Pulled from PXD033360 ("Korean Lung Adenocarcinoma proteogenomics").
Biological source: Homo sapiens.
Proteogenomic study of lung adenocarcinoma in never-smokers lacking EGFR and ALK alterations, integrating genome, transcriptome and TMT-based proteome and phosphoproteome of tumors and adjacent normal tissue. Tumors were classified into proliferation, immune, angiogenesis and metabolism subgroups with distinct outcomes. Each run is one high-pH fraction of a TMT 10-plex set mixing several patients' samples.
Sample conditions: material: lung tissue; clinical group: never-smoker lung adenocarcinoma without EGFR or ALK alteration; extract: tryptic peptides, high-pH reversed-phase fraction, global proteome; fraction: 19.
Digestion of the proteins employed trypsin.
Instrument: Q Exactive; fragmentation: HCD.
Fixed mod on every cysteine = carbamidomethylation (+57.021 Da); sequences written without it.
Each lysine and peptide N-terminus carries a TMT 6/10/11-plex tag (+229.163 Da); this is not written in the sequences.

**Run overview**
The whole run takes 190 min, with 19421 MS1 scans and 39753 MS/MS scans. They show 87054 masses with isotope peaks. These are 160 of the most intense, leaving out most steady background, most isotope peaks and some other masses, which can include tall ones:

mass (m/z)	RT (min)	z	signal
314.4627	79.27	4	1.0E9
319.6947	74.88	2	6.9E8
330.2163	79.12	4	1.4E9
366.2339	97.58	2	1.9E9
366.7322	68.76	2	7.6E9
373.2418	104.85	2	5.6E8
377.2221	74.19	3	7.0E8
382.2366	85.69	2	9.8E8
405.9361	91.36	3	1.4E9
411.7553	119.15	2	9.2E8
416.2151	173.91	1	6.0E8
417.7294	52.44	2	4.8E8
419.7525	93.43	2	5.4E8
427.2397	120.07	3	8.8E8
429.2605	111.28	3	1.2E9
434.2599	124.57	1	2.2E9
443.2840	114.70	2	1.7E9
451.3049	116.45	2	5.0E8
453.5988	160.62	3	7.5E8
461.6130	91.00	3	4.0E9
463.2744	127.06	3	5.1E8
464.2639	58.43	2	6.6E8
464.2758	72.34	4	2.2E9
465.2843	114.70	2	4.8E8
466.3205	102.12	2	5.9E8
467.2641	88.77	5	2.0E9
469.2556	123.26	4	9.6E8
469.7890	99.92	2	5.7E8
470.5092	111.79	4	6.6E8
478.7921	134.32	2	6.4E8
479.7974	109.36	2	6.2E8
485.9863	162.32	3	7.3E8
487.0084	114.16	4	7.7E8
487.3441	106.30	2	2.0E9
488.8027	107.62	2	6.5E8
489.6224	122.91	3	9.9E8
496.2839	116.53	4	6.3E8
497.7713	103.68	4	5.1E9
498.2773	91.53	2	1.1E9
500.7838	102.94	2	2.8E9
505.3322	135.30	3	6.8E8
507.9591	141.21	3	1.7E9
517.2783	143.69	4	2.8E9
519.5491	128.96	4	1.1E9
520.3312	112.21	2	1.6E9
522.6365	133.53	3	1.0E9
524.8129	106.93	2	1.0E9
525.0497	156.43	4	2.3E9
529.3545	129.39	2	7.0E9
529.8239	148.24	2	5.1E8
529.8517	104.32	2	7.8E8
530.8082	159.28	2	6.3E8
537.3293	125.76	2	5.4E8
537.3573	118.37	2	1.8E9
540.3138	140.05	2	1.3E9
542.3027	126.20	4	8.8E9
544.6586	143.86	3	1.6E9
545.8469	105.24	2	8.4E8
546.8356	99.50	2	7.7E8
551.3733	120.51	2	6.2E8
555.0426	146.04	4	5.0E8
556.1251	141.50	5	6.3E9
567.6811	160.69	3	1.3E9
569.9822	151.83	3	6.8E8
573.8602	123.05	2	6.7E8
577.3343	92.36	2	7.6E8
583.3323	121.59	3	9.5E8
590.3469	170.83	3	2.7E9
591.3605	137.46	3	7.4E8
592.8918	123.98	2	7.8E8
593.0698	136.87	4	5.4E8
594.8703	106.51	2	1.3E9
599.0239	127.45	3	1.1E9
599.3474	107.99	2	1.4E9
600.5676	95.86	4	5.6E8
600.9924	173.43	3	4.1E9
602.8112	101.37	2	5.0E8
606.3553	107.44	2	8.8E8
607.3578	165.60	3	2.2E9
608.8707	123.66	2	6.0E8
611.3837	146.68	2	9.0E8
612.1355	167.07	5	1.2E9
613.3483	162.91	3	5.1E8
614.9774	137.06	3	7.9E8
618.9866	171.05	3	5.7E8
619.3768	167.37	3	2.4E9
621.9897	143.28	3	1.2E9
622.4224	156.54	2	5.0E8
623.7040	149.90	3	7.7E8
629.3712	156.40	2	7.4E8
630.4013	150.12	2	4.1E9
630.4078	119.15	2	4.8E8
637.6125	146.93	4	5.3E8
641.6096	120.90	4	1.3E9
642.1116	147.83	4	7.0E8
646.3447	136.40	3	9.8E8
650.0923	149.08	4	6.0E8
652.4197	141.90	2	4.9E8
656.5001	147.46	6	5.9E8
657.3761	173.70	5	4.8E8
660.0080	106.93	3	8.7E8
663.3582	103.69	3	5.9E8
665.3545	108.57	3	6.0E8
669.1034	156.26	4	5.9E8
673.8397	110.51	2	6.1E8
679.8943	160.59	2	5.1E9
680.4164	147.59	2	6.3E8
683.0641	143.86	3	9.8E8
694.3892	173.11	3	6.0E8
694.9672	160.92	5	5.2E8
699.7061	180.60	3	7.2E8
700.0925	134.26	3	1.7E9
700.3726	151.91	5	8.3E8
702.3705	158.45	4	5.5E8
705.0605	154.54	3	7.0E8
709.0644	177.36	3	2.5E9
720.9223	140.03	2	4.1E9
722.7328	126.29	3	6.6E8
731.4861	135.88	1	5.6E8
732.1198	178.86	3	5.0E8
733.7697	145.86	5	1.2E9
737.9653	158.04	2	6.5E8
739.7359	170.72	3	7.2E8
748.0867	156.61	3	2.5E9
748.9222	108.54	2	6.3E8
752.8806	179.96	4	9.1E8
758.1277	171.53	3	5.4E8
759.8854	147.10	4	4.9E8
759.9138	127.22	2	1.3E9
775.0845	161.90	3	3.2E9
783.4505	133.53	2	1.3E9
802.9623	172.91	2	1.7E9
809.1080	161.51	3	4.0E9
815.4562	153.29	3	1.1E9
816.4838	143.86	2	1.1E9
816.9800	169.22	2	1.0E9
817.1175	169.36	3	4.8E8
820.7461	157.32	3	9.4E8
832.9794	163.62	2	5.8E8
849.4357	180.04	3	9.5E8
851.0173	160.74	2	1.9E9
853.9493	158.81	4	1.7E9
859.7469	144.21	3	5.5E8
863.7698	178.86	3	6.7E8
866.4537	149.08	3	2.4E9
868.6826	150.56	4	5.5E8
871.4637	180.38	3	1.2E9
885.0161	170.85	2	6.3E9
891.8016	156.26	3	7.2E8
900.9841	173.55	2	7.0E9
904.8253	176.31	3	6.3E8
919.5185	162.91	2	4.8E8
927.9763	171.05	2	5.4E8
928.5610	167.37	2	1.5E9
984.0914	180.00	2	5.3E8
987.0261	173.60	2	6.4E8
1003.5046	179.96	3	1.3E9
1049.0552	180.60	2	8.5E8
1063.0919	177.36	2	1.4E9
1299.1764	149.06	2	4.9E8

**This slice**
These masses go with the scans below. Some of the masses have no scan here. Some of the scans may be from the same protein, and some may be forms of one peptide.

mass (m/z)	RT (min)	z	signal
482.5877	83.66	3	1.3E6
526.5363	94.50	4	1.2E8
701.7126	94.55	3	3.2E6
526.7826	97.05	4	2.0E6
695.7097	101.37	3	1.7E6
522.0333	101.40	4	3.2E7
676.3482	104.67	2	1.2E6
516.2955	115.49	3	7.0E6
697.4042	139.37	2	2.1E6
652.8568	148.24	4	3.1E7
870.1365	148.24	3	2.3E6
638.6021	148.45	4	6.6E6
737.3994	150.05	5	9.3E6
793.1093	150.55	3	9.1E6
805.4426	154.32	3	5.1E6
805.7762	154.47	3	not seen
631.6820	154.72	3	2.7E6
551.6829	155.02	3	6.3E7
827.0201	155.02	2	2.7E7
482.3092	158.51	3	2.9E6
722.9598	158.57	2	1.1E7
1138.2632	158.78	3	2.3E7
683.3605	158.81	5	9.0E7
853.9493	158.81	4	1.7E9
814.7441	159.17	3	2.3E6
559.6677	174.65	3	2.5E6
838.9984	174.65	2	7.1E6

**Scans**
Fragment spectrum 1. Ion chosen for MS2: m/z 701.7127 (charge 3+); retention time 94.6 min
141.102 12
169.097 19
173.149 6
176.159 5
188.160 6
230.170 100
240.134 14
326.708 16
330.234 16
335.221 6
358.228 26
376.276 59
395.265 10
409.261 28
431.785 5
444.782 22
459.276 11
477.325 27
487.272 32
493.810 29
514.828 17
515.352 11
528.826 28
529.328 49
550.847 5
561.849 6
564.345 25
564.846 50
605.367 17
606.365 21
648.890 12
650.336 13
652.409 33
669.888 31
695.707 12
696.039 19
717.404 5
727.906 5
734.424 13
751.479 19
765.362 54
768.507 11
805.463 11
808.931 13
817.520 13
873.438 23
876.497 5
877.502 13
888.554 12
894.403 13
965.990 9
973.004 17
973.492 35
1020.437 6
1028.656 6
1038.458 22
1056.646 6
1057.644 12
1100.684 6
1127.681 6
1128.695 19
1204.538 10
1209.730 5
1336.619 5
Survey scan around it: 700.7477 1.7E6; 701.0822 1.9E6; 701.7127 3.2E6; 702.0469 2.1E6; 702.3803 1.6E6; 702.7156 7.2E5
Annotation: 376.28 is y1, 335.22 is y3^2+, 768.51 is y4, 561.85 is y8^2+, 1209.73 is y9, 605.37 is y9^2+, 669.89 is y10^2+, 808.93 is y12^2+, 358.23 is b1, 487.27 is b2, 650.34 is b3, 765.36 is b4, 894.40 is b5, 1038.46 is b7, 515.35 is y2-17, 652.41 is y3-17, 326.71 is y3-17^2+, 751.48 is y4-17, 1020.44 is b7-18, 1204.54 is b9-18, 330.23 is a1, 459.28 is a2, 695.71 is prec-18^3+, 696.04 is prec-17^3+, 230.17 is cleaved tag
Suggested sequence: QEYDESGPSIVHRK (prob. 99%)

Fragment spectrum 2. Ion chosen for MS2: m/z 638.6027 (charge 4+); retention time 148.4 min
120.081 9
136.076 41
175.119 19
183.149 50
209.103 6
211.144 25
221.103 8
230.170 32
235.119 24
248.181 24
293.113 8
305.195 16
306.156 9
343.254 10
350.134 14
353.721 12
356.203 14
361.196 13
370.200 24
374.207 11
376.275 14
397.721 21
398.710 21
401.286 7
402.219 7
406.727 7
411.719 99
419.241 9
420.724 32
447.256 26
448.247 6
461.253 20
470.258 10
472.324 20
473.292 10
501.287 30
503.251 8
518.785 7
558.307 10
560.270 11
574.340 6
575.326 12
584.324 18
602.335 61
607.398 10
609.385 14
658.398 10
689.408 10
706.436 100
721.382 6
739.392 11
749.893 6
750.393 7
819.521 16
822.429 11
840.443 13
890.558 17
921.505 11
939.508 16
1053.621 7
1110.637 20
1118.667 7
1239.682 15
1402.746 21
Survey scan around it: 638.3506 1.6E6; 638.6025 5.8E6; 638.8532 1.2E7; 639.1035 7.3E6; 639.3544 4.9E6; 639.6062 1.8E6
Annotation: 175.12 is y1, 401.29 is y3, 472.32 is y4, 609.39 is y5, 305.20 is y5^2+, 706.44 is y6, 353.72 is y6^2+, 819.52 is y7, 890.56 is y8, 1053.62 is y9, 1110.64 is y10, 1239.68 is y11, 1402.75 is y12, 402.22 is b2, 501.29 is b3, 602.34 is b4, 739.39 is b5, 370.20 is b5^2+, 840.44 is b6, 420.72 is b6^2+, 939.51 is b7, 470.26 is b7^2+, 518.79 is b8^2+, 575.33 is b9^2+, 721.38 is b11^2+, 749.89 is b12^2+, 689.41 is y6-17, 584.32 is b4-18, 361.20 is b5-18^2+, 822.43 is b6-18, 411.72 is b6-18^2+, 921.51 is b7-18, 461.25 is b7-18^2+, 473.29 is a3, 574.34 is a4, 183.15 is int PI-28, 209.10 is int HA, 211.14 is int PI, 235.12 is int PH, 293.11 is int YE, 306.16 is int PHA, 350.13 is int YEG, 374.21 is int PIY, 419.24 is int ALPH, 503.25 is int PIYE, 560.27 is int PIYEG, 136.08 is immonium Y, 230.17 is cleaved tag, 750.39 is b12^2+ isotope
Suggested sequence: DGVTHTVPIYEGYALPHAILR (prob. 99%)

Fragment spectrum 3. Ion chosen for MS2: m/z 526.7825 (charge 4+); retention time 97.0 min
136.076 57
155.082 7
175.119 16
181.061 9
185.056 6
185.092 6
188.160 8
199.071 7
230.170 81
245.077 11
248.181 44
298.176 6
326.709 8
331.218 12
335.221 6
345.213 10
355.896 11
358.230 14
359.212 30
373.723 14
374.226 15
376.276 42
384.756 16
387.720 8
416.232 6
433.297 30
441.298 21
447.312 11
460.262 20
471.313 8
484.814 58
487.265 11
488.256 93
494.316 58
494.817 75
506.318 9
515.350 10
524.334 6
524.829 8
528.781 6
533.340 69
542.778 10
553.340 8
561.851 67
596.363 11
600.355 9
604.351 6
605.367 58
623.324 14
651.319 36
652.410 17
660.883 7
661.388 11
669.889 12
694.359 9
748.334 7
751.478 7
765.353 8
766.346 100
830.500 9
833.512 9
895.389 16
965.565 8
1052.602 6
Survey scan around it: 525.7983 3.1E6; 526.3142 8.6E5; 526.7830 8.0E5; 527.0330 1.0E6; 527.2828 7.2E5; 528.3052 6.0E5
Against scan 1, the neutral mass is about 0.98 Da heavier. Recurring here: scan 1's y1, y3^2+, y8^2+, y9^2+ and y10^2+. Moved by the same mass: that scan's b1 to 359.21, b2 to 488.26, b3 to 651.32, b4 to 766.35, b5 to 895.39.
Annotation: 376.28 is y1, 335.22 is y3^2+, 384.76 is y4^2+, 441.30 is y5^2+, 484.81 is y6^2+, 533.34 is y7^2+, 355.90 is y7^3+, 561.85 is y8^2+, 605.37 is y9^2+, 669.89 is y10^2+, 359.21 is b1, 488.26 is b2, 651.32 is b3, 766.35 is b4, 895.39 is b5, 515.35 is y2-17, 652.41 is y3-17, 326.71 is y3-17^2+, 751.48 is y4-17, 524.33 is y7-18^2+, 524.83 is y7-17^2+, 553.34 is y8-17^2+, 596.36 is y9-18^2+, 660.88 is y10-18^2+, 748.33 is b4-18, 331.22 is a1, 460.26 is a2, 623.32 is a3, 155.08 is int GP, 185.09 is int PS, 245.08 is int DE, 298.18 is int PSI, 506.32 is int IVHR, 136.08 is immonium Y, 230.17 is cleaved tag, 661.39 is y10-18^2+ isotope
Suggested sequence: Q(+0.98)EYDESGPSIVHRK (prob. 95%)

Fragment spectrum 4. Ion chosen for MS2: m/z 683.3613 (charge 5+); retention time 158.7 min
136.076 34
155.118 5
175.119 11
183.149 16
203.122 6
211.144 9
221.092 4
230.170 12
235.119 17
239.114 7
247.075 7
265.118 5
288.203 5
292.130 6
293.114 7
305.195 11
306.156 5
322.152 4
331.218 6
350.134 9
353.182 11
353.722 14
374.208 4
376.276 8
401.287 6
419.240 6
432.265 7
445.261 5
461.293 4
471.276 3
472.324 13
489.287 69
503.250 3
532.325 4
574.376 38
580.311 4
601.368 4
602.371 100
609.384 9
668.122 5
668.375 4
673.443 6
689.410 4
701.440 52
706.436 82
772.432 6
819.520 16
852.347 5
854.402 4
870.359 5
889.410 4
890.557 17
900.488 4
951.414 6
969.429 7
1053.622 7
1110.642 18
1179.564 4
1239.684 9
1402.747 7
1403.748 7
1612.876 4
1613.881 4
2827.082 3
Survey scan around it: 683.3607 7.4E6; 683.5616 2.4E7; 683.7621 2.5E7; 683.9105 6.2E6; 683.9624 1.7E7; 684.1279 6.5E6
Relative to scan 2, this peptide measures about 861.39 Da heavier. Recurring here: that scan's y6, y6^2+, y7, y8, y9, y10, y11 and y12.
Annotation: 175.12 is y1, 288.20 is y2, 401.29 is y3, 472.32 is y4, 609.38 is y5, 305.20 is y5^2+, 706.44 is y6, 353.72 is y6^2+, 819.52 is y7, 890.56 is y8, 1053.62 is y9, 1110.64 is y10, 1239.68 is y11, 1402.75 is y12, 1612.88 is y14, 331.22 is b1, 432.27 is b2, 489.29 is b3, 602.37 is b4, 701.44 is b5, 689.41 is y6-17, 471.28 is b3-18, 461.29 is a3, 574.38 is a4, 673.44 is a5, 183.15 is int PI-28, 211.14 is int PI, 221.09 is int GY, 235.12 is int PH, 239.11 is int TH, 247.08 is int MD, 265.12 is int YE-28, 292.13 is int GYA, 293.11 is int YE, 306.16 is int PHA, 350.13 is int YEG, 374.21 is int PIY, 419.24 is int ALPH, 503.25 is int PIYE, 532.33 is int PHAIL, 136.08 is immonium Y, 230.17 is cleaved tag, 1403.75 is y12 isotope, 1613.88 is y14 isotope
Suggested sequence: TTGIVMDSGDGVTHTVPIYEGYALPHAILR (prob. 99%)

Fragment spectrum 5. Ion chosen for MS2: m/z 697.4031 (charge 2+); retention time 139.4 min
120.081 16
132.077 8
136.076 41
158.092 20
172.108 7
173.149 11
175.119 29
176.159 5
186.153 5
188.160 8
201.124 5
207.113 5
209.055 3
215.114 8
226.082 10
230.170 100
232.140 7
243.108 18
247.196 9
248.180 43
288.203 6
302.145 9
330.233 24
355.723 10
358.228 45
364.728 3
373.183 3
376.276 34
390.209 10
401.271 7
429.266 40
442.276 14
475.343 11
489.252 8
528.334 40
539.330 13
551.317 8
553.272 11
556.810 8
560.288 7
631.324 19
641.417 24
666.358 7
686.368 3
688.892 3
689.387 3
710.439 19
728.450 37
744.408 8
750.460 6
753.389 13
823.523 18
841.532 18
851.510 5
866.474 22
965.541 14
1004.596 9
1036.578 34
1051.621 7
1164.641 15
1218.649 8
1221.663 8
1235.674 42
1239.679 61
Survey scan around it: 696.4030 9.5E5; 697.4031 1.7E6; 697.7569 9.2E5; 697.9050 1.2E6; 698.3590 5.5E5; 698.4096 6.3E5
Annotation: 175.12 is y1, 232.14 is y2, 390.21 is y4, 553.27 is y5, 666.36 is y6, 753.39 is y7, 866.47 is y8, 965.54 is y9, 1036.58 is y10, 358.23 is b1, 429.27 is b2, 528.33 is b3, 641.42 is b4, 728.45 is b5, 841.53 is b6, 1004.60 is b7, 158.09 is y1-17, 215.11 is y2-17, 302.15 is y3-17, 373.18 is y4-17, 710.44 is b5-18, 823.52 is b6-18, 330.23 is a1, 401.27 is a2, 688.89 is prec-17^2+, 201.12 is int LS, 136.08 is immonium Y, 230.17 is cleaved tag
Suggested sequence: QAVLSLYASGR (prob. 99%)

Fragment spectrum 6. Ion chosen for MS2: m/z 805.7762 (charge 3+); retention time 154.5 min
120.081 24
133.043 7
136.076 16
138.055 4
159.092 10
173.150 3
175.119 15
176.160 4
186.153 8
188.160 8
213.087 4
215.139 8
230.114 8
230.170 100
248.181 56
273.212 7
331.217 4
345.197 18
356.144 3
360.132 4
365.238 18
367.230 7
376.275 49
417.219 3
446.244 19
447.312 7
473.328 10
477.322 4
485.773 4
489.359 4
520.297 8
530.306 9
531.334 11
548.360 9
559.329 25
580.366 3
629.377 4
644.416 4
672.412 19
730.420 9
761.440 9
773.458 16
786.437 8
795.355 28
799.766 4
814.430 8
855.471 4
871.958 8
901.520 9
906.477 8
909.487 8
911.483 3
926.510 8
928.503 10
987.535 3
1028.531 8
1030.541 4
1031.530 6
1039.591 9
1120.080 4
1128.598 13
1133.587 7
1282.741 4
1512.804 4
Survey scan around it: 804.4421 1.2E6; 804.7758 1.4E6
Annotation: 376.28 is y1, 855.47 is y4, 926.51 is y5, 1039.59 is y6, 520.30 is y6^2+, 345.20 is b1, 446.24 is b2, 559.33 is b3, 672.41 is b4, 773.46 is b5, 901.52 is b6, 909.49 is y5-17, 531.33 is a3, 644.42 is a4, 360.13 is int QCA, 133.04 is immonium C(cam), 136.08 is immonium Y, 230.17 is cleaved tag
Suggested sequence: DTLITQCAQILACYRK with an M+3 precursor (prob. 85%) / DTLITQCAQ(+0.98)ILACYRK with an M+2 precursor (prob. 10%)
A deamidated peptide is hard to tell from a heavier isotope of the unmodified one.

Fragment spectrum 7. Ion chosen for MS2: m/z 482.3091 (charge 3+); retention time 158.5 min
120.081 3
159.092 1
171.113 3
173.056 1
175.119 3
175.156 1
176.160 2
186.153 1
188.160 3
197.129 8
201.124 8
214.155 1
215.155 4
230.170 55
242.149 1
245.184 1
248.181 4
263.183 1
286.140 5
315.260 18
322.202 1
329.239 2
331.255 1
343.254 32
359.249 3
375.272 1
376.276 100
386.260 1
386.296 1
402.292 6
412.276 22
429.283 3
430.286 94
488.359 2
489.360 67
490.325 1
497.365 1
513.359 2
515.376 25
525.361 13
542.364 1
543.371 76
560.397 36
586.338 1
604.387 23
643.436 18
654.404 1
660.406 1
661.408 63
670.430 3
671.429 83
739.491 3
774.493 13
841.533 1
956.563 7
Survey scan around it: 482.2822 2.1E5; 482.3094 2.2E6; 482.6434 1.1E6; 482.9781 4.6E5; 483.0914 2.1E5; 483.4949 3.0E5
Annotation: 376.28 is y1, 489.36 is y2, 245.18 is y2^2+, 604.39 is y3, 661.41 is y4, 774.49 is y5, 343.25 is b1, 430.29 is b2, 543.37 is b3, 671.43 is b4, 841.53 is b6, 956.56 is b7, 359.25 is y1-17, 322.20 is y4-18^2+, 412.28 is b2-18, 525.36 is b3-18, 654.40 is b4-17, 315.26 is a1, 402.29 is a2, 515.38 is a3, 643.44 is a4, 171.11 is int IG, 173.06 is int GD, 201.12 is int SL, 214.16 is int LQ-28, 242.15 is int LQ, 286.14 is int IGD, 230.17 is cleaved tag
Suggested sequence: ISLQIGDIK (prob. 99%)

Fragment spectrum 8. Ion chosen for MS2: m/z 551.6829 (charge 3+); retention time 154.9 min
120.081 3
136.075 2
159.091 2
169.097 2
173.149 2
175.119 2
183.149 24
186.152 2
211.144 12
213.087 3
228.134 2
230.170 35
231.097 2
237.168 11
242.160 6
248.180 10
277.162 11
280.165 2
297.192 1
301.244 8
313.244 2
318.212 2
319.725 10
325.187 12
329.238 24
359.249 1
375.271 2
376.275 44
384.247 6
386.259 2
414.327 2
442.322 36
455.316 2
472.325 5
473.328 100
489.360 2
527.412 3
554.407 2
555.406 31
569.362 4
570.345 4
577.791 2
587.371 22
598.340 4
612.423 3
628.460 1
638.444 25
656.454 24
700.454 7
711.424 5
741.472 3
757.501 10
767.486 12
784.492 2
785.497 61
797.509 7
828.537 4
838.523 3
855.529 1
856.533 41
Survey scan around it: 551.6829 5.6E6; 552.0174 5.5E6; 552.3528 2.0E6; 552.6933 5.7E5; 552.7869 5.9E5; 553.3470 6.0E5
Annotation: 376.28 is y1, 473.33 is y2, 237.17 is y2^2+, 587.37 is y3, 700.45 is y4, 797.51 is y5, 329.24 is b1, 442.32 is b2, 555.41 is b3, 656.45 is b4, 785.50 is b5, 856.53 is b6, 359.25 is y1-17, 455.32 is y2-18, 569.36 is y3-18, 570.35 is y3-17, 638.44 is b4-18, 767.49 is b5-18, 838.52 is b6-18, 301.24 is a1, 414.33 is a2, 527.41 is a3, 628.46 is a4, 757.50 is a5, 828.54 is a6, 169.10 is int AP, 183.15 is int PL-28, 211.14 is int PL, 213.09 is int TE-18, 228.13 is int LN, 231.10 is int TE, 325.19 is int PLN, 230.17 is cleaved tag
Suggested sequence: VLLTEAPLNPK (prob. 99%)

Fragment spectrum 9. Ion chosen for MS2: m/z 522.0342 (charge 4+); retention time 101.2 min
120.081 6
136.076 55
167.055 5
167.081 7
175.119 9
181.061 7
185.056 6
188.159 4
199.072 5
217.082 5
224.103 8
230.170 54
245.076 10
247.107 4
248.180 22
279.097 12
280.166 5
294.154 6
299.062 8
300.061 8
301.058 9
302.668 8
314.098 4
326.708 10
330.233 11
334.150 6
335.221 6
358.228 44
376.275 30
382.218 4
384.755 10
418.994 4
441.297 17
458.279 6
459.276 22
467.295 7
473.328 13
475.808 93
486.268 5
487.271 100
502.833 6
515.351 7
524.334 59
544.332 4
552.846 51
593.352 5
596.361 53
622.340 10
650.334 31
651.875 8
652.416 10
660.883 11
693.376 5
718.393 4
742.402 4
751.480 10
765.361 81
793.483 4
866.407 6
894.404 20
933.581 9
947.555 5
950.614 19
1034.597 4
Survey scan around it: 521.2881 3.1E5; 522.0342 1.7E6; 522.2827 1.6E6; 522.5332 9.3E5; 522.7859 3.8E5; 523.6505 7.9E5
Against scan 1, the neutral mass is about 18.01 Da lighter. Recurring here: that scan's b1, b2, b3, b4, b5, y1 and y3^2+. Shifted by that mass, divided by the ion's charge: scan 1's y8^2+ to 552.85, y9^2+ to 596.36, y10^2+ to 660.88.
Annotation: 376.28 is y1, 335.22 is y3^2+, 384.76 is y4^2+, 441.30 is y5^2+, 950.61 is y6, 475.81 is y6^2+, 524.33 is y7^2+, 552.85 is y8^2+, 596.36 is y9^2+, 660.88 is y10^2+, 718.39 is y11^2+, 358.23 is b1, 487.27 is b2, 650.33 is b3, 765.36 is b4, 894.40 is b5, 515.35 is y2-17, 326.71 is y3-17^2+, 751.48 is y4-17, 933.58 is y6-17, 467.30 is y6-17^2+, 544.33 is y8-17^2+, 651.88 is y10-18^2+, 330.23 is a1, 459.28 is a2, 622.34 is a3, 866.41 is a5, 167.08 is int PS(-18.01), 199.07 is int ES-18, 217.08 is int ES, 224.10 is int GPS(-18.01), 245.08 is int DE, 279.10 is int YD, 280.17 is int PS(-18.01)I, 136.08 is immonium Y, 230.17 is cleaved tag
Suggested sequence: QEYDESGPS(-18.01)IVHRK (prob. 90%)

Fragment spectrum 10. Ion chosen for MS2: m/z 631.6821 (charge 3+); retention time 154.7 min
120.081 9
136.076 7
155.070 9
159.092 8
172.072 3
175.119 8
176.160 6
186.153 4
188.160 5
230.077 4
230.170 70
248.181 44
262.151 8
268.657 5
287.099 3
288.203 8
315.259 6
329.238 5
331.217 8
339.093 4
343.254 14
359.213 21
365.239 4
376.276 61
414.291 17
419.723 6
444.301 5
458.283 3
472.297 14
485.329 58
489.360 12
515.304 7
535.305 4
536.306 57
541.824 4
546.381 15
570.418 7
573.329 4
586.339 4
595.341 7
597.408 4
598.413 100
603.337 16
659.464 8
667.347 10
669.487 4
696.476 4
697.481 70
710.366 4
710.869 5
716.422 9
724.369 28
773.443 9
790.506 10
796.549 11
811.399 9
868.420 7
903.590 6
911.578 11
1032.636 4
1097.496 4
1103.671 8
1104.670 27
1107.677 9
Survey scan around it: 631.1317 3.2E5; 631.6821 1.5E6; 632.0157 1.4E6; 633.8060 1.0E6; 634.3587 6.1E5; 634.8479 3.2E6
Annotation: 376.28 is y1, 536.31 is y2, 268.66 is y2^2+, 667.35 is y3, 724.37 is y4, 811.40 is y5, 868.42 is y6, 1097.50 is y8, 343.25 is b1, 414.29 is b2, 485.33 is b3, 598.41 is b4, 697.48 is b5, 796.55 is b6, 911.58 is b7, 315.26 is a1, 570.42 is a4, 669.49 is a5, 172.07 is int NG, 230.08 is int DN, 287.10 is int DNG, 230.17 is cleaved tag
Suggested sequence: IAALVVDNGSGMCK (prob. 99%)

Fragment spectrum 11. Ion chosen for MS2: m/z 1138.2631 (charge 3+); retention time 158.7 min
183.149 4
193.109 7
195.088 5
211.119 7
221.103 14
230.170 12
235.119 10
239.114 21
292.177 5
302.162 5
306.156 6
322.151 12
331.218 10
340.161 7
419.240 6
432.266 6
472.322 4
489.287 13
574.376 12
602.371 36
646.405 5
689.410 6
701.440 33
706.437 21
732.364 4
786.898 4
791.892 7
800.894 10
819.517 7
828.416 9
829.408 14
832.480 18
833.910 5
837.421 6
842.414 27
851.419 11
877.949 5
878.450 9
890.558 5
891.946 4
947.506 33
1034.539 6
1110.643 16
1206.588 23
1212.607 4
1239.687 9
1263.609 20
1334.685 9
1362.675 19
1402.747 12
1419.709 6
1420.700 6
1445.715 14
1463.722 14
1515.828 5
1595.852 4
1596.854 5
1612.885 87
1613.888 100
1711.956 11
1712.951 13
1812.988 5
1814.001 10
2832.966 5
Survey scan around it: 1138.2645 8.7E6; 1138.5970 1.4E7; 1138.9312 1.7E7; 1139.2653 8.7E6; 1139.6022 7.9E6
The same neutral mass as scan 4, in a different charge state and at about the same time. Recurring here: that scan's y4, y6, y7, y8, y10, y11, y12 and y14.
Annotation: 472.32 is y4, 706.44 is y6, 819.52 is y7, 890.56 is y8, 1110.64 is y10, 1239.69 is y11, 1402.75 is y12, 1515.83 is y13, 1612.89 is y14, 1711.96 is y15, 1812.99 is y16, 331.22 is b1, 432.27 is b2, 489.29 is b3, 602.37 is b4, 701.44 is b5, 832.48 is b6, 947.51 is b7, 1034.54 is b8, 1206.59 is b10, 1263.61 is b11, 1362.68 is b12, 1463.72 is b13, 800.89 is b14^2+, 851.42 is b15^2+, 689.41 is y6-17, 1595.85 is y14-17, 1445.72 is b13-18, 791.89 is b14-18^2+, 842.41 is b15-18^2+, 891.95 is b16-18^2+, 574.38 is a4, 1334.69 is a12, 211.12 is int TH-28, 221.10 is int TH-18, 235.12 is int PH, 239.11 is int TH, 306.16 is int PHA, 322.15 is int THT-18, 340.16 is int THT, 419.24 is int ALPH, 230.17 is cleaved tag, 1596.85 is y14-17 isotope, 1613.89 is y14 isotope, 1712.95 is y15 isotope, 1814.00 is y16 isotope
Suggested sequence: TTGIVMDSGDGVTHTVPIYEGYALPHAILR (prob. 99%)

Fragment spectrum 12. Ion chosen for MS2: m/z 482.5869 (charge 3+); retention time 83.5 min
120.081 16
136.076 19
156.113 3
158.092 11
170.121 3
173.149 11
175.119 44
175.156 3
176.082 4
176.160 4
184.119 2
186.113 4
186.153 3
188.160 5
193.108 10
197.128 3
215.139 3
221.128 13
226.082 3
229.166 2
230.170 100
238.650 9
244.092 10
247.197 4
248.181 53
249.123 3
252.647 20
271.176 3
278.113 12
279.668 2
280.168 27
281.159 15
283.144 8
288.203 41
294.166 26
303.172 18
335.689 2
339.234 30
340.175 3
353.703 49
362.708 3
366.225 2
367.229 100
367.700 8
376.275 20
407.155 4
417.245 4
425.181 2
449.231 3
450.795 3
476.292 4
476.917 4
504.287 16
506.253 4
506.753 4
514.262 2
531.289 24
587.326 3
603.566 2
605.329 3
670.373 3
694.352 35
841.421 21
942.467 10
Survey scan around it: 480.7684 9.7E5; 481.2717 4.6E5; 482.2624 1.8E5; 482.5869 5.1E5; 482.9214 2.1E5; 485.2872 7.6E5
Annotation: 175.12 is y1, 288.20 is y2, 417.25 is y3, 531.29 is y4, 694.35 is y5, 841.42 is y6, 942.47 is y7, 367.23 is b1, 184.12 is b1^2+, 504.29 is b2, 252.65 is b2^2+, 303.17 is b3^2+, 158.09 is y1-17, 271.18 is y2-17, 514.26 is y4-17, 587.33 is b3-18, 294.17 is b3-18^2+, 367.70 is b4-18^2+, 449.23 is b5-18^2+, 506.25 is b6-18^2+, 339.23 is a1, 476.29 is a2, 476.92 is prec-17^3+, 221.13 is int TF-28, 226.08 is int NE-18, 244.09 is int NE, 249.12 is int TF, 278.11 is int YN, 407.16 is int YNE, 425.18 is int FYN, 120.08 is immonium F, 136.08 is immonium Y, 230.17 is cleaved tag, 506.75 is b6-18^2+ isotope
Suggested sequence: HHTFYNELR (prob. 99%)

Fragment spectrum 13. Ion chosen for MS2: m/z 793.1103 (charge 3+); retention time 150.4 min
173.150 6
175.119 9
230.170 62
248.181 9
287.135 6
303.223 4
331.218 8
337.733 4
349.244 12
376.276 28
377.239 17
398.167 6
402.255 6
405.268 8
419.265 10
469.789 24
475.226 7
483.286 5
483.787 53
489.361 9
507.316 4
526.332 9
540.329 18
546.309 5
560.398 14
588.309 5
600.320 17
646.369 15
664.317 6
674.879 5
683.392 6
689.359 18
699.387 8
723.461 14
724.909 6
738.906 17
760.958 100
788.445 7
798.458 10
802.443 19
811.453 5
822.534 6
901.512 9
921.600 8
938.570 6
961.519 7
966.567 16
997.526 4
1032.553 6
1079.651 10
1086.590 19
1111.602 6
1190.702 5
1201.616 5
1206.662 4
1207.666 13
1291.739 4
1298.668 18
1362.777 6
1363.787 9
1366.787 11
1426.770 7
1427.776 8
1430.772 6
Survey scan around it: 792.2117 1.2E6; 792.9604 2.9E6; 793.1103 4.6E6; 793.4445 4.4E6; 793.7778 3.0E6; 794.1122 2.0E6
Annotation: 175.12 is y1, 475.23 is y4, 588.31 is y5, 689.36 is y6, 802.44 is y7, 901.51 is y8, 1086.59 is y10, 1201.62 is y11, 1298.67 is y12, 337.73 is b2^2+, 419.27 is b3^2+, 966.57 is b4, 483.79 is b4^2+, 1079.65 is b5, 540.33 is b5^2+, 1291.74 is b7, 646.37 is b7^2+, 674.88 is b8^2+, 738.91 is b9^2+, 788.45 is b10^2+, 287.14 is y2-17, 938.57 is a4, 398.17 is int PDGQ, 230.17 is cleaved tag
Suggested sequence: KSYELPDGQVITIGNER (prob. 99%)

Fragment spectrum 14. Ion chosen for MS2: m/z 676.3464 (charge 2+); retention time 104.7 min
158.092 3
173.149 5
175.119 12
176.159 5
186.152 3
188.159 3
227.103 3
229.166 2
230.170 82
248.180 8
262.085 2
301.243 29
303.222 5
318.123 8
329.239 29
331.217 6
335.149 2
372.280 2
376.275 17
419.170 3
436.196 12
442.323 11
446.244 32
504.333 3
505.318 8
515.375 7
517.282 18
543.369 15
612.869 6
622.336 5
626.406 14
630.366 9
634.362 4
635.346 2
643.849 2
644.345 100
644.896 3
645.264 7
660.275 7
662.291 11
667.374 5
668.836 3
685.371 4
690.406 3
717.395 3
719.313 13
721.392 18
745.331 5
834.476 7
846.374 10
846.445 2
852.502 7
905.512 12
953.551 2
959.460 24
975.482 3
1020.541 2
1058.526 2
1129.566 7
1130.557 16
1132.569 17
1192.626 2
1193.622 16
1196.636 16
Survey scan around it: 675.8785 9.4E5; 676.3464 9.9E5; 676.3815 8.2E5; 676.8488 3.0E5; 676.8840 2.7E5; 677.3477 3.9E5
Annotation: 175.12 is y1, 335.15 is y2, 436.20 is y3, 662.29 is y5, 329.24 is b1, 442.32 is b2, 543.37 is b3, 690.41 is b4, 158.09 is y1-17, 318.12 is y2-17, 419.17 is y3-17, 645.26 is y5-17, 745.33 is y6-64, 846.37 is y7-64, 959.46 is y8-64, 626.41 is b4-64, 852.50 is b6-64, 953.55 is b7-64, 301.24 is a1, 515.38 is a3, 644.35 is prec-64^2+, 230.17 is cleaved tag
Suggested sequence: VLTM(+15.99)PETCR (prob. 99%)
Probably co-isolated: TDAISEEK (2+, m/z 675.88): 376.28 is y1, 446.24 is b2, 505.32 is y2, 517.28 is b3, 630.37 is b4, 634.36 is y3, 717.40 is b5, 721.39 is y4, 834.48 is y5, 846.45 is b6, 905.51 is y6, 975.48 is b7, 1020.54 is y7

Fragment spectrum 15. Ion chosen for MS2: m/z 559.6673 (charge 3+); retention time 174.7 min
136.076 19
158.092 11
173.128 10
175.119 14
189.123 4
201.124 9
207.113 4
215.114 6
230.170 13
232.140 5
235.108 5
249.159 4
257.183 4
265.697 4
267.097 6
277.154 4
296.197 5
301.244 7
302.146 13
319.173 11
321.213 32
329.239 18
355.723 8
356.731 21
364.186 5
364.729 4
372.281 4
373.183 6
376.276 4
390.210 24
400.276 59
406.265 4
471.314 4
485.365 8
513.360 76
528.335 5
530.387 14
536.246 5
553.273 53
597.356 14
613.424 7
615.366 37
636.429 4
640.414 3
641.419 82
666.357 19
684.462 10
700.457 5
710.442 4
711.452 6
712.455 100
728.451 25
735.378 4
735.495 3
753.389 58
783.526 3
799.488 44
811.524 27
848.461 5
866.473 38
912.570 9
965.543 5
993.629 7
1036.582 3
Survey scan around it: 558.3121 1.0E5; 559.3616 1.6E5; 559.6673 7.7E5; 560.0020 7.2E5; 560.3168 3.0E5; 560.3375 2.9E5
Compared with scan 5, this peptide measures about 283.19 Da heavier. Shared peaks include that scan's y2, y4, y5, y6, y7, y8, y9 and y10. Moved by the same mass: that scan's b1 to 641.42 (b4 here), b2 to 712.46 (b5 here), b3 to 811.52 (b6 here).
Annotation: 175.12 is y1, 232.14 is y2, 319.17 is y3, 390.21 is y4, 553.27 is y5, 666.36 is y6, 753.39 is y7, 866.47 is y8, 965.54 is y9, 1036.58 is y10, 329.24 is b1, 400.28 is b2, 513.36 is b3, 641.42 is b4, 712.46 is b5, 811.52 is b6, 158.09 is y1-17, 215.11 is y2-17, 302.15 is y3-17, 373.18 is y4-17, 536.25 is y5-17, 735.38 is y7-18, 848.46 is y8-18, 993.63 is b8-18, 301.24 is a1, 372.28 is a2, 485.37 is a3, 613.42 is a4, 684.46 is a5, 783.53 is a6, 173.13 is int LS-28, 201.12 is int LS, 207.11 is int YA-28, 235.11 is int YA, 249.16 is int LY-28, 277.15 is int LY, 364.19 is int SLY, 136.08 is immonium Y, 230.17 is cleaved tag
Suggested sequence: VAIQAVLSLYASGR (prob. 99%)

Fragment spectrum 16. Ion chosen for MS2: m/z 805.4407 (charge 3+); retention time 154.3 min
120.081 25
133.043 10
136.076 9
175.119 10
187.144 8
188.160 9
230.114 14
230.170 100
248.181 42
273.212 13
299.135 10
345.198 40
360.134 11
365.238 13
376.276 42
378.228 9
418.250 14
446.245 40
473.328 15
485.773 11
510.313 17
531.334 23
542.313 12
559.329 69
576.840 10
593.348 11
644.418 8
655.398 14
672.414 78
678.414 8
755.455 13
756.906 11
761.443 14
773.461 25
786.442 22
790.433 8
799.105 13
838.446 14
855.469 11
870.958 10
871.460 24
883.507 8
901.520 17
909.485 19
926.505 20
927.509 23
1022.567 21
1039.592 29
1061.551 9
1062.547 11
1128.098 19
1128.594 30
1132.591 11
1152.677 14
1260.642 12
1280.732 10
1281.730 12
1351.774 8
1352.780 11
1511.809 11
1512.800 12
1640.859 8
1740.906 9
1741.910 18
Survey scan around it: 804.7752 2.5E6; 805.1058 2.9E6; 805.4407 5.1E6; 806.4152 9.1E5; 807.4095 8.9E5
Annotation: 376.28 is y1, 855.47 is y4, 926.51 is y5, 1039.59 is y6, 1152.68 is y7, 576.84 is y7^2+, 1280.73 is y8, 1351.77 is y9, 1511.81 is y10, 1740.91 is y12, 870.96 is y12^2+, 927.51 is y13^2+, 345.20 is b1, 446.25 is b2, 559.33 is b3, 672.41 is b4, 773.46 is b5, 901.52 is b6, 1061.55 is b7, 1132.59 is b8, 1260.64 is b9, 678.41 is y3-17, 838.45 is y4-17, 909.49 is y5-17, 1022.57 is y6-17, 755.46 is b5-18, 883.51 is b6-18, 418.25 is a2, 531.33 is a3, 644.42 is a4, 799.11 is prec-17^3+, 230.11 is int TQ, 360.13 is int QCA, 133.04 is immonium C(cam), 136.08 is immonium Y, 230.17 is cleaved tag, 871.46 is y12^2+ isotope, 1062.55 is b7 isotope, 1281.73 is y8 isotope, 1352.78 is y9 isotope, 1512.80 is y10 isotope, 1741.91 is y12 isotope
Suggested sequence: DTLITQCAQILACYRK with an M+2 precursor (prob. 99%)

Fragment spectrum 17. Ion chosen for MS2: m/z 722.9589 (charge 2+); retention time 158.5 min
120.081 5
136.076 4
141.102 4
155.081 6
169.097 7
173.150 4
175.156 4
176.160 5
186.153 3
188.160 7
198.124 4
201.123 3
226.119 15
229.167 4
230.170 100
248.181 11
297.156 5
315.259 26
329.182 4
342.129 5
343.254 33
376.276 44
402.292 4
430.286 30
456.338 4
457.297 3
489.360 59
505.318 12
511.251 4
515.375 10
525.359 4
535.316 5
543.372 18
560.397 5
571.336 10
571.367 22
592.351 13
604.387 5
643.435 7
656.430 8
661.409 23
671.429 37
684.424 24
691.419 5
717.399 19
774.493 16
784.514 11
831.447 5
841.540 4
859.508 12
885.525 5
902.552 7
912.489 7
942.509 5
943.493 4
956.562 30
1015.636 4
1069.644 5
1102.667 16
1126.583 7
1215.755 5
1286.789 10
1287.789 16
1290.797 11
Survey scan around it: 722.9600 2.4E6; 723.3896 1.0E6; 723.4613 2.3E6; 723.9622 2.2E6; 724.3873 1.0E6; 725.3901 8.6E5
Same neutral mass as scan 7, at another charge and at about the same time. The peaks in common include scan 7's b4, b6, b7, y1, y2, y3, y4 and y5.
Annotation: 376.28 is y1, 489.36 is y2, 604.39 is y3, 661.41 is y4, 774.49 is y5, 902.55 is y6, 1015.64 is y7, 1102.67 is y8, 343.25 is b1, 430.29 is b2, 543.37 is b3, 671.43 is b4, 784.51 is b5, 841.54 is b6, 956.56 is b7, 1069.64 is b8, 885.53 is y6-17, 525.36 is b3-18, 315.26 is a1, 402.29 is a2, 515.38 is a3, 643.44 is a4, 201.12 is int SL, 329.18 is int SLQ, 230.17 is cleaved tag
Suggested sequence: ISLQIGDIK (prob. 99%)

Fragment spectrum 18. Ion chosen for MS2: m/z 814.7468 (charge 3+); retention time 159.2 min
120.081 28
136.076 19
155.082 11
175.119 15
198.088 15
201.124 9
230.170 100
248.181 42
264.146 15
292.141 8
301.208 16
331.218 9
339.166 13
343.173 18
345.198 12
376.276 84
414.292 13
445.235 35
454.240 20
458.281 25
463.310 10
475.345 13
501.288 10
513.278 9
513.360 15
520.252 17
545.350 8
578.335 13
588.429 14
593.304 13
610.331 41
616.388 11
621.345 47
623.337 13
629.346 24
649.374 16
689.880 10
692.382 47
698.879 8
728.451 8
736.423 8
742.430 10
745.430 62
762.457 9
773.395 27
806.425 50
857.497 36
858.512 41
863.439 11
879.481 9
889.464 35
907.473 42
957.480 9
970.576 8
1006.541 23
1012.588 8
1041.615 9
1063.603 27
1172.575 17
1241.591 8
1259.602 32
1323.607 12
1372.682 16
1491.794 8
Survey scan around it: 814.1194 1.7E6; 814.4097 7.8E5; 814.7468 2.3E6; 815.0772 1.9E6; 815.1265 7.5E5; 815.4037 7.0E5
Annotation: 175.12 is y1, 343.17 is y3, 513.28 is y5, 610.33 is y6, 773.40 is y7, 1323.61 is y13, 345.20 is b1, 458.28 is b2, 621.35 is b3, 692.38 is b4, 806.43 is b5, 907.47 is b6, 1006.54 is b7, 593.30 is y6-17, 957.48 is y9-64, 1172.58 is y12-64, 1259.60 is y13-64, 1372.68 is y14-64, 889.46 is b6-18, 879.48 is a6, 339.17 is int GIAD(-18.01), 136.08 is immonium Y, 230.17 is cleaved tag
Suggested sequence: DLYANTVLSGGTTM(+15.99)YPGIAD(-18.01)R (prob. 85%)

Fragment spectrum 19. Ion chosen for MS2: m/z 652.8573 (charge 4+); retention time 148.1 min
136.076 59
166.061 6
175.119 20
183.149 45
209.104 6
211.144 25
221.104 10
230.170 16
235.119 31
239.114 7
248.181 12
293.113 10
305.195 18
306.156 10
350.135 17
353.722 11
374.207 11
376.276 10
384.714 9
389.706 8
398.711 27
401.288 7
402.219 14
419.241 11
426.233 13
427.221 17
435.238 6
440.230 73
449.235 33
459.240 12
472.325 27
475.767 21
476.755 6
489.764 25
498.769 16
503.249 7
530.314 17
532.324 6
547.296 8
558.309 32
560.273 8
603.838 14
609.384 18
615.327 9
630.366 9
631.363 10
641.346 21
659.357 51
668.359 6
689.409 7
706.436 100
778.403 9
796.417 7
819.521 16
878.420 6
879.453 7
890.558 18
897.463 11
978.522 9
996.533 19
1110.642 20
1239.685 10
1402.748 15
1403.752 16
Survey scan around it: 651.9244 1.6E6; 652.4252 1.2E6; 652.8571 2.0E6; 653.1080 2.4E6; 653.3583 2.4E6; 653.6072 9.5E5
Compared with scan 2, this peptide measures about 57.02 Da heavier. Recurring here: scan 2's y5^2+, y6, y6^2+, y7, y8, y10, y11 and y12. Moved by the same mass, divided by the ion's charge: that scan's b2 to 459.24 (b3 here), b3 to 558.31 (b4 here), b4 to 659.36 (b5 here), b5 to 796.42 (b6 here), b5^2+ to 398.71 (b6^2+ here).
Annotation: 175.12 is y1, 401.29 is y3, 472.33 is y4, 609.38 is y5, 305.20 is y5^2+, 706.44 is y6, 353.72 is y6^2+, 819.52 is y7, 890.56 is y8, 1110.64 is y10, 1239.69 is y11, 1402.75 is y12, 402.22 is b2, 459.24 is b3, 558.31 is b4, 659.36 is b5, 796.42 is b6, 398.71 is b6^2+, 897.46 is b7, 449.24 is b7^2+, 996.53 is b8, 498.77 is b8^2+, 547.30 is b9^2+, 603.84 is b10^2+, 778.40 is b13^2+, 689.41 is y6-17, 641.35 is b5-18, 389.71 is b6-18^2+, 879.45 is b7-18, 440.23 is b7-18^2+, 978.52 is b8-18, 489.76 is b8-18^2+, 530.31 is a4, 631.36 is a5, 183.15 is int PI-28, 209.10 is int HA, 211.14 is int PI, 221.10 is int TH-18, 235.12 is int PH, 239.11 is int TH, 293.11 is int YE, 306.16 is int PHA, 350.14 is int YEG, 374.21 is int PIY, 419.24 is int ALPH, 435.24 is int HTVP, 503.25 is int PIYE, 532.32 is int PHAIL, 560.27 is int PIYEG, 136.08 is immonium Y, 230.17 is cleaved tag, 1403.75 is y12 isotope
Suggested sequence: GDGVTHTVPIYEGYALPHAILR (prob. 99%)

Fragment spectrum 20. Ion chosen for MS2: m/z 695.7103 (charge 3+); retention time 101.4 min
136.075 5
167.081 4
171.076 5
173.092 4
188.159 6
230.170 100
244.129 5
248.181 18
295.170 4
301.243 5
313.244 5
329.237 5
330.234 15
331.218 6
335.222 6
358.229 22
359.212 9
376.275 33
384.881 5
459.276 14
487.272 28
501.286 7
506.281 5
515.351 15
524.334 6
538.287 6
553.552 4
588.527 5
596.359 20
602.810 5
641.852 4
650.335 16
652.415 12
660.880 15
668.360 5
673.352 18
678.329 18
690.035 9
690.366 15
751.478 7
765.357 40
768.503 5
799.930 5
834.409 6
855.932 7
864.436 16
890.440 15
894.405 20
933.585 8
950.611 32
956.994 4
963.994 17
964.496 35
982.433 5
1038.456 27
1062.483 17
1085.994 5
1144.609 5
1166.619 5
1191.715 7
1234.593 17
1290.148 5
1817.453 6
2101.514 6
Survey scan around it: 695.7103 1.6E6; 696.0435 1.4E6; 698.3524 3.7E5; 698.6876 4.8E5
The same neutral mass as scan 9, in a different charge state and at about the same time. Shared peaks include that scan's b4, b5, y1, y3^2+, y6, y7^2+, y9^2+ and y10^2+.
Annotation: 376.28 is y1, 335.22 is y3^2+, 768.50 is y4, 950.61 is y6, 524.33 is y7^2+, 1191.72 is y9, 596.36 is y9^2+, 660.88 is y10^2+, 799.93 is y12^2+, 864.44 is y13^2+, 358.23 is b1, 487.27 is b2, 650.34 is b3, 765.36 is b4, 894.41 is b5, 1038.46 is b7, 515.35 is y2-17, 652.42 is y3-17, 751.48 is y4-17, 933.59 is y6-17, 855.93 is y13-17^2+, 330.23 is a1, 459.28 is a2, 690.04 is prec-17^3+, 167.08 is int PS(-18.01), 136.08 is immonium Y, 230.17 is cleaved tag, 690.37 is prec-17^3+ isotope
Suggested sequence: QEYDESGPS(-18.01)IVHRK (prob. 90%)

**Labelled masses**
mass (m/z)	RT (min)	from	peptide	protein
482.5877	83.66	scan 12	HHTFYNELR	ACTB (or a close relative)
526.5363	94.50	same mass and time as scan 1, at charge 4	QEYDESGPSIVHRK	ACTB (or a close relative)
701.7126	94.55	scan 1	QEYDESGPSIVHRK	ACTB (or a close relative)
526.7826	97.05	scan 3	Q(+0.98)EYDESGPSIVHRK	ACTB (or a close relative)
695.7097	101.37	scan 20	QEYDESGPS(-18.01)IVHRK	ACTB (or a close relative)
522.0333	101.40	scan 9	QEYDESGPS(-18.01)IVHRK	ACTB (or a close relative)
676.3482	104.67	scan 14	VLTM(+15.99)PETCR	PSMD1
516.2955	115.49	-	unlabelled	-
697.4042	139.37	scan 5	QAVLSLYASGR	ACTB (or a close relative)
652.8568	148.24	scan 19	GDGVTHTVPIYEGYALPHAILR	ACTB (or a close relative)
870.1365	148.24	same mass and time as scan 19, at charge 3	GDGVTHTVPIYEGYALPHAILR	ACTB (or a close relative)
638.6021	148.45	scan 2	DGVTHTVPIYEGYALPHAILR	ACTB (or a close relative)
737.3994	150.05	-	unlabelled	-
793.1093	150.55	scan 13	KSYELPDGQVITIGNER	ACTB (or a close relative)
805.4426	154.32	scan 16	DTLITQCAQILACYRK with an M+2 precursor	SEC24C
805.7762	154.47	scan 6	DTLITQCAQILACYRK with an M+3 precursor	SEC24C
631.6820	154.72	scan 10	IAALVVDNGSGMCK	ACTB
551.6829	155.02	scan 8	VLLTEAPLNPK	ACTB (or a close relative)
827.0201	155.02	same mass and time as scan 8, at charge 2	VLLTEAPLNPK	ACTB (or a close relative)
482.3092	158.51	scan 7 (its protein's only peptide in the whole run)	ISLQIGDIK	TRAPPC12 (rests on one peptide)
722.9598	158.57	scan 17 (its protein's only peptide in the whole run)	ISLQIGDIK	TRAPPC12 (rests on one peptide)
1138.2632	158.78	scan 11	TTGIVMDSGDGVTHTVPIYEGYALPHAILR	ACTB (or a close relative)
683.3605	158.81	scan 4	TTGIVMDSGDGVTHTVPIYEGYALPHAILR	ACTB (or a close relative)
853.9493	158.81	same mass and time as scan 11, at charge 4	TTGIVMDSGDGVTHTVPIYEGYALPHAILR	ACTB (or a close relative)
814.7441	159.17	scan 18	DLYANTVLSGGTTM(+15.99)YPGIAD(-18.01)R	ACTB (or a close relative)
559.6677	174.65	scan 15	VAIQAVLSLYASGR	ACTB (or a close relative)
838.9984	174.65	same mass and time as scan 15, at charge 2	VAIQAVLSLYASGR	ACTB (or a close relative)

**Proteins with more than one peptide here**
- Scans 1, 2, 3, 4, 5, 8, 9, 10, 11, 12, 13, 15, 18, 19 and 20: 11 peptides of Actin, cytoplasmic 1 (ACTB, P60709). These scans cover residues 5-18, 87-95, 103-113, 134-177, 238-254, 292-312 and 360-373 of its 375 residues. 10 of the peptides could also come from a close relative.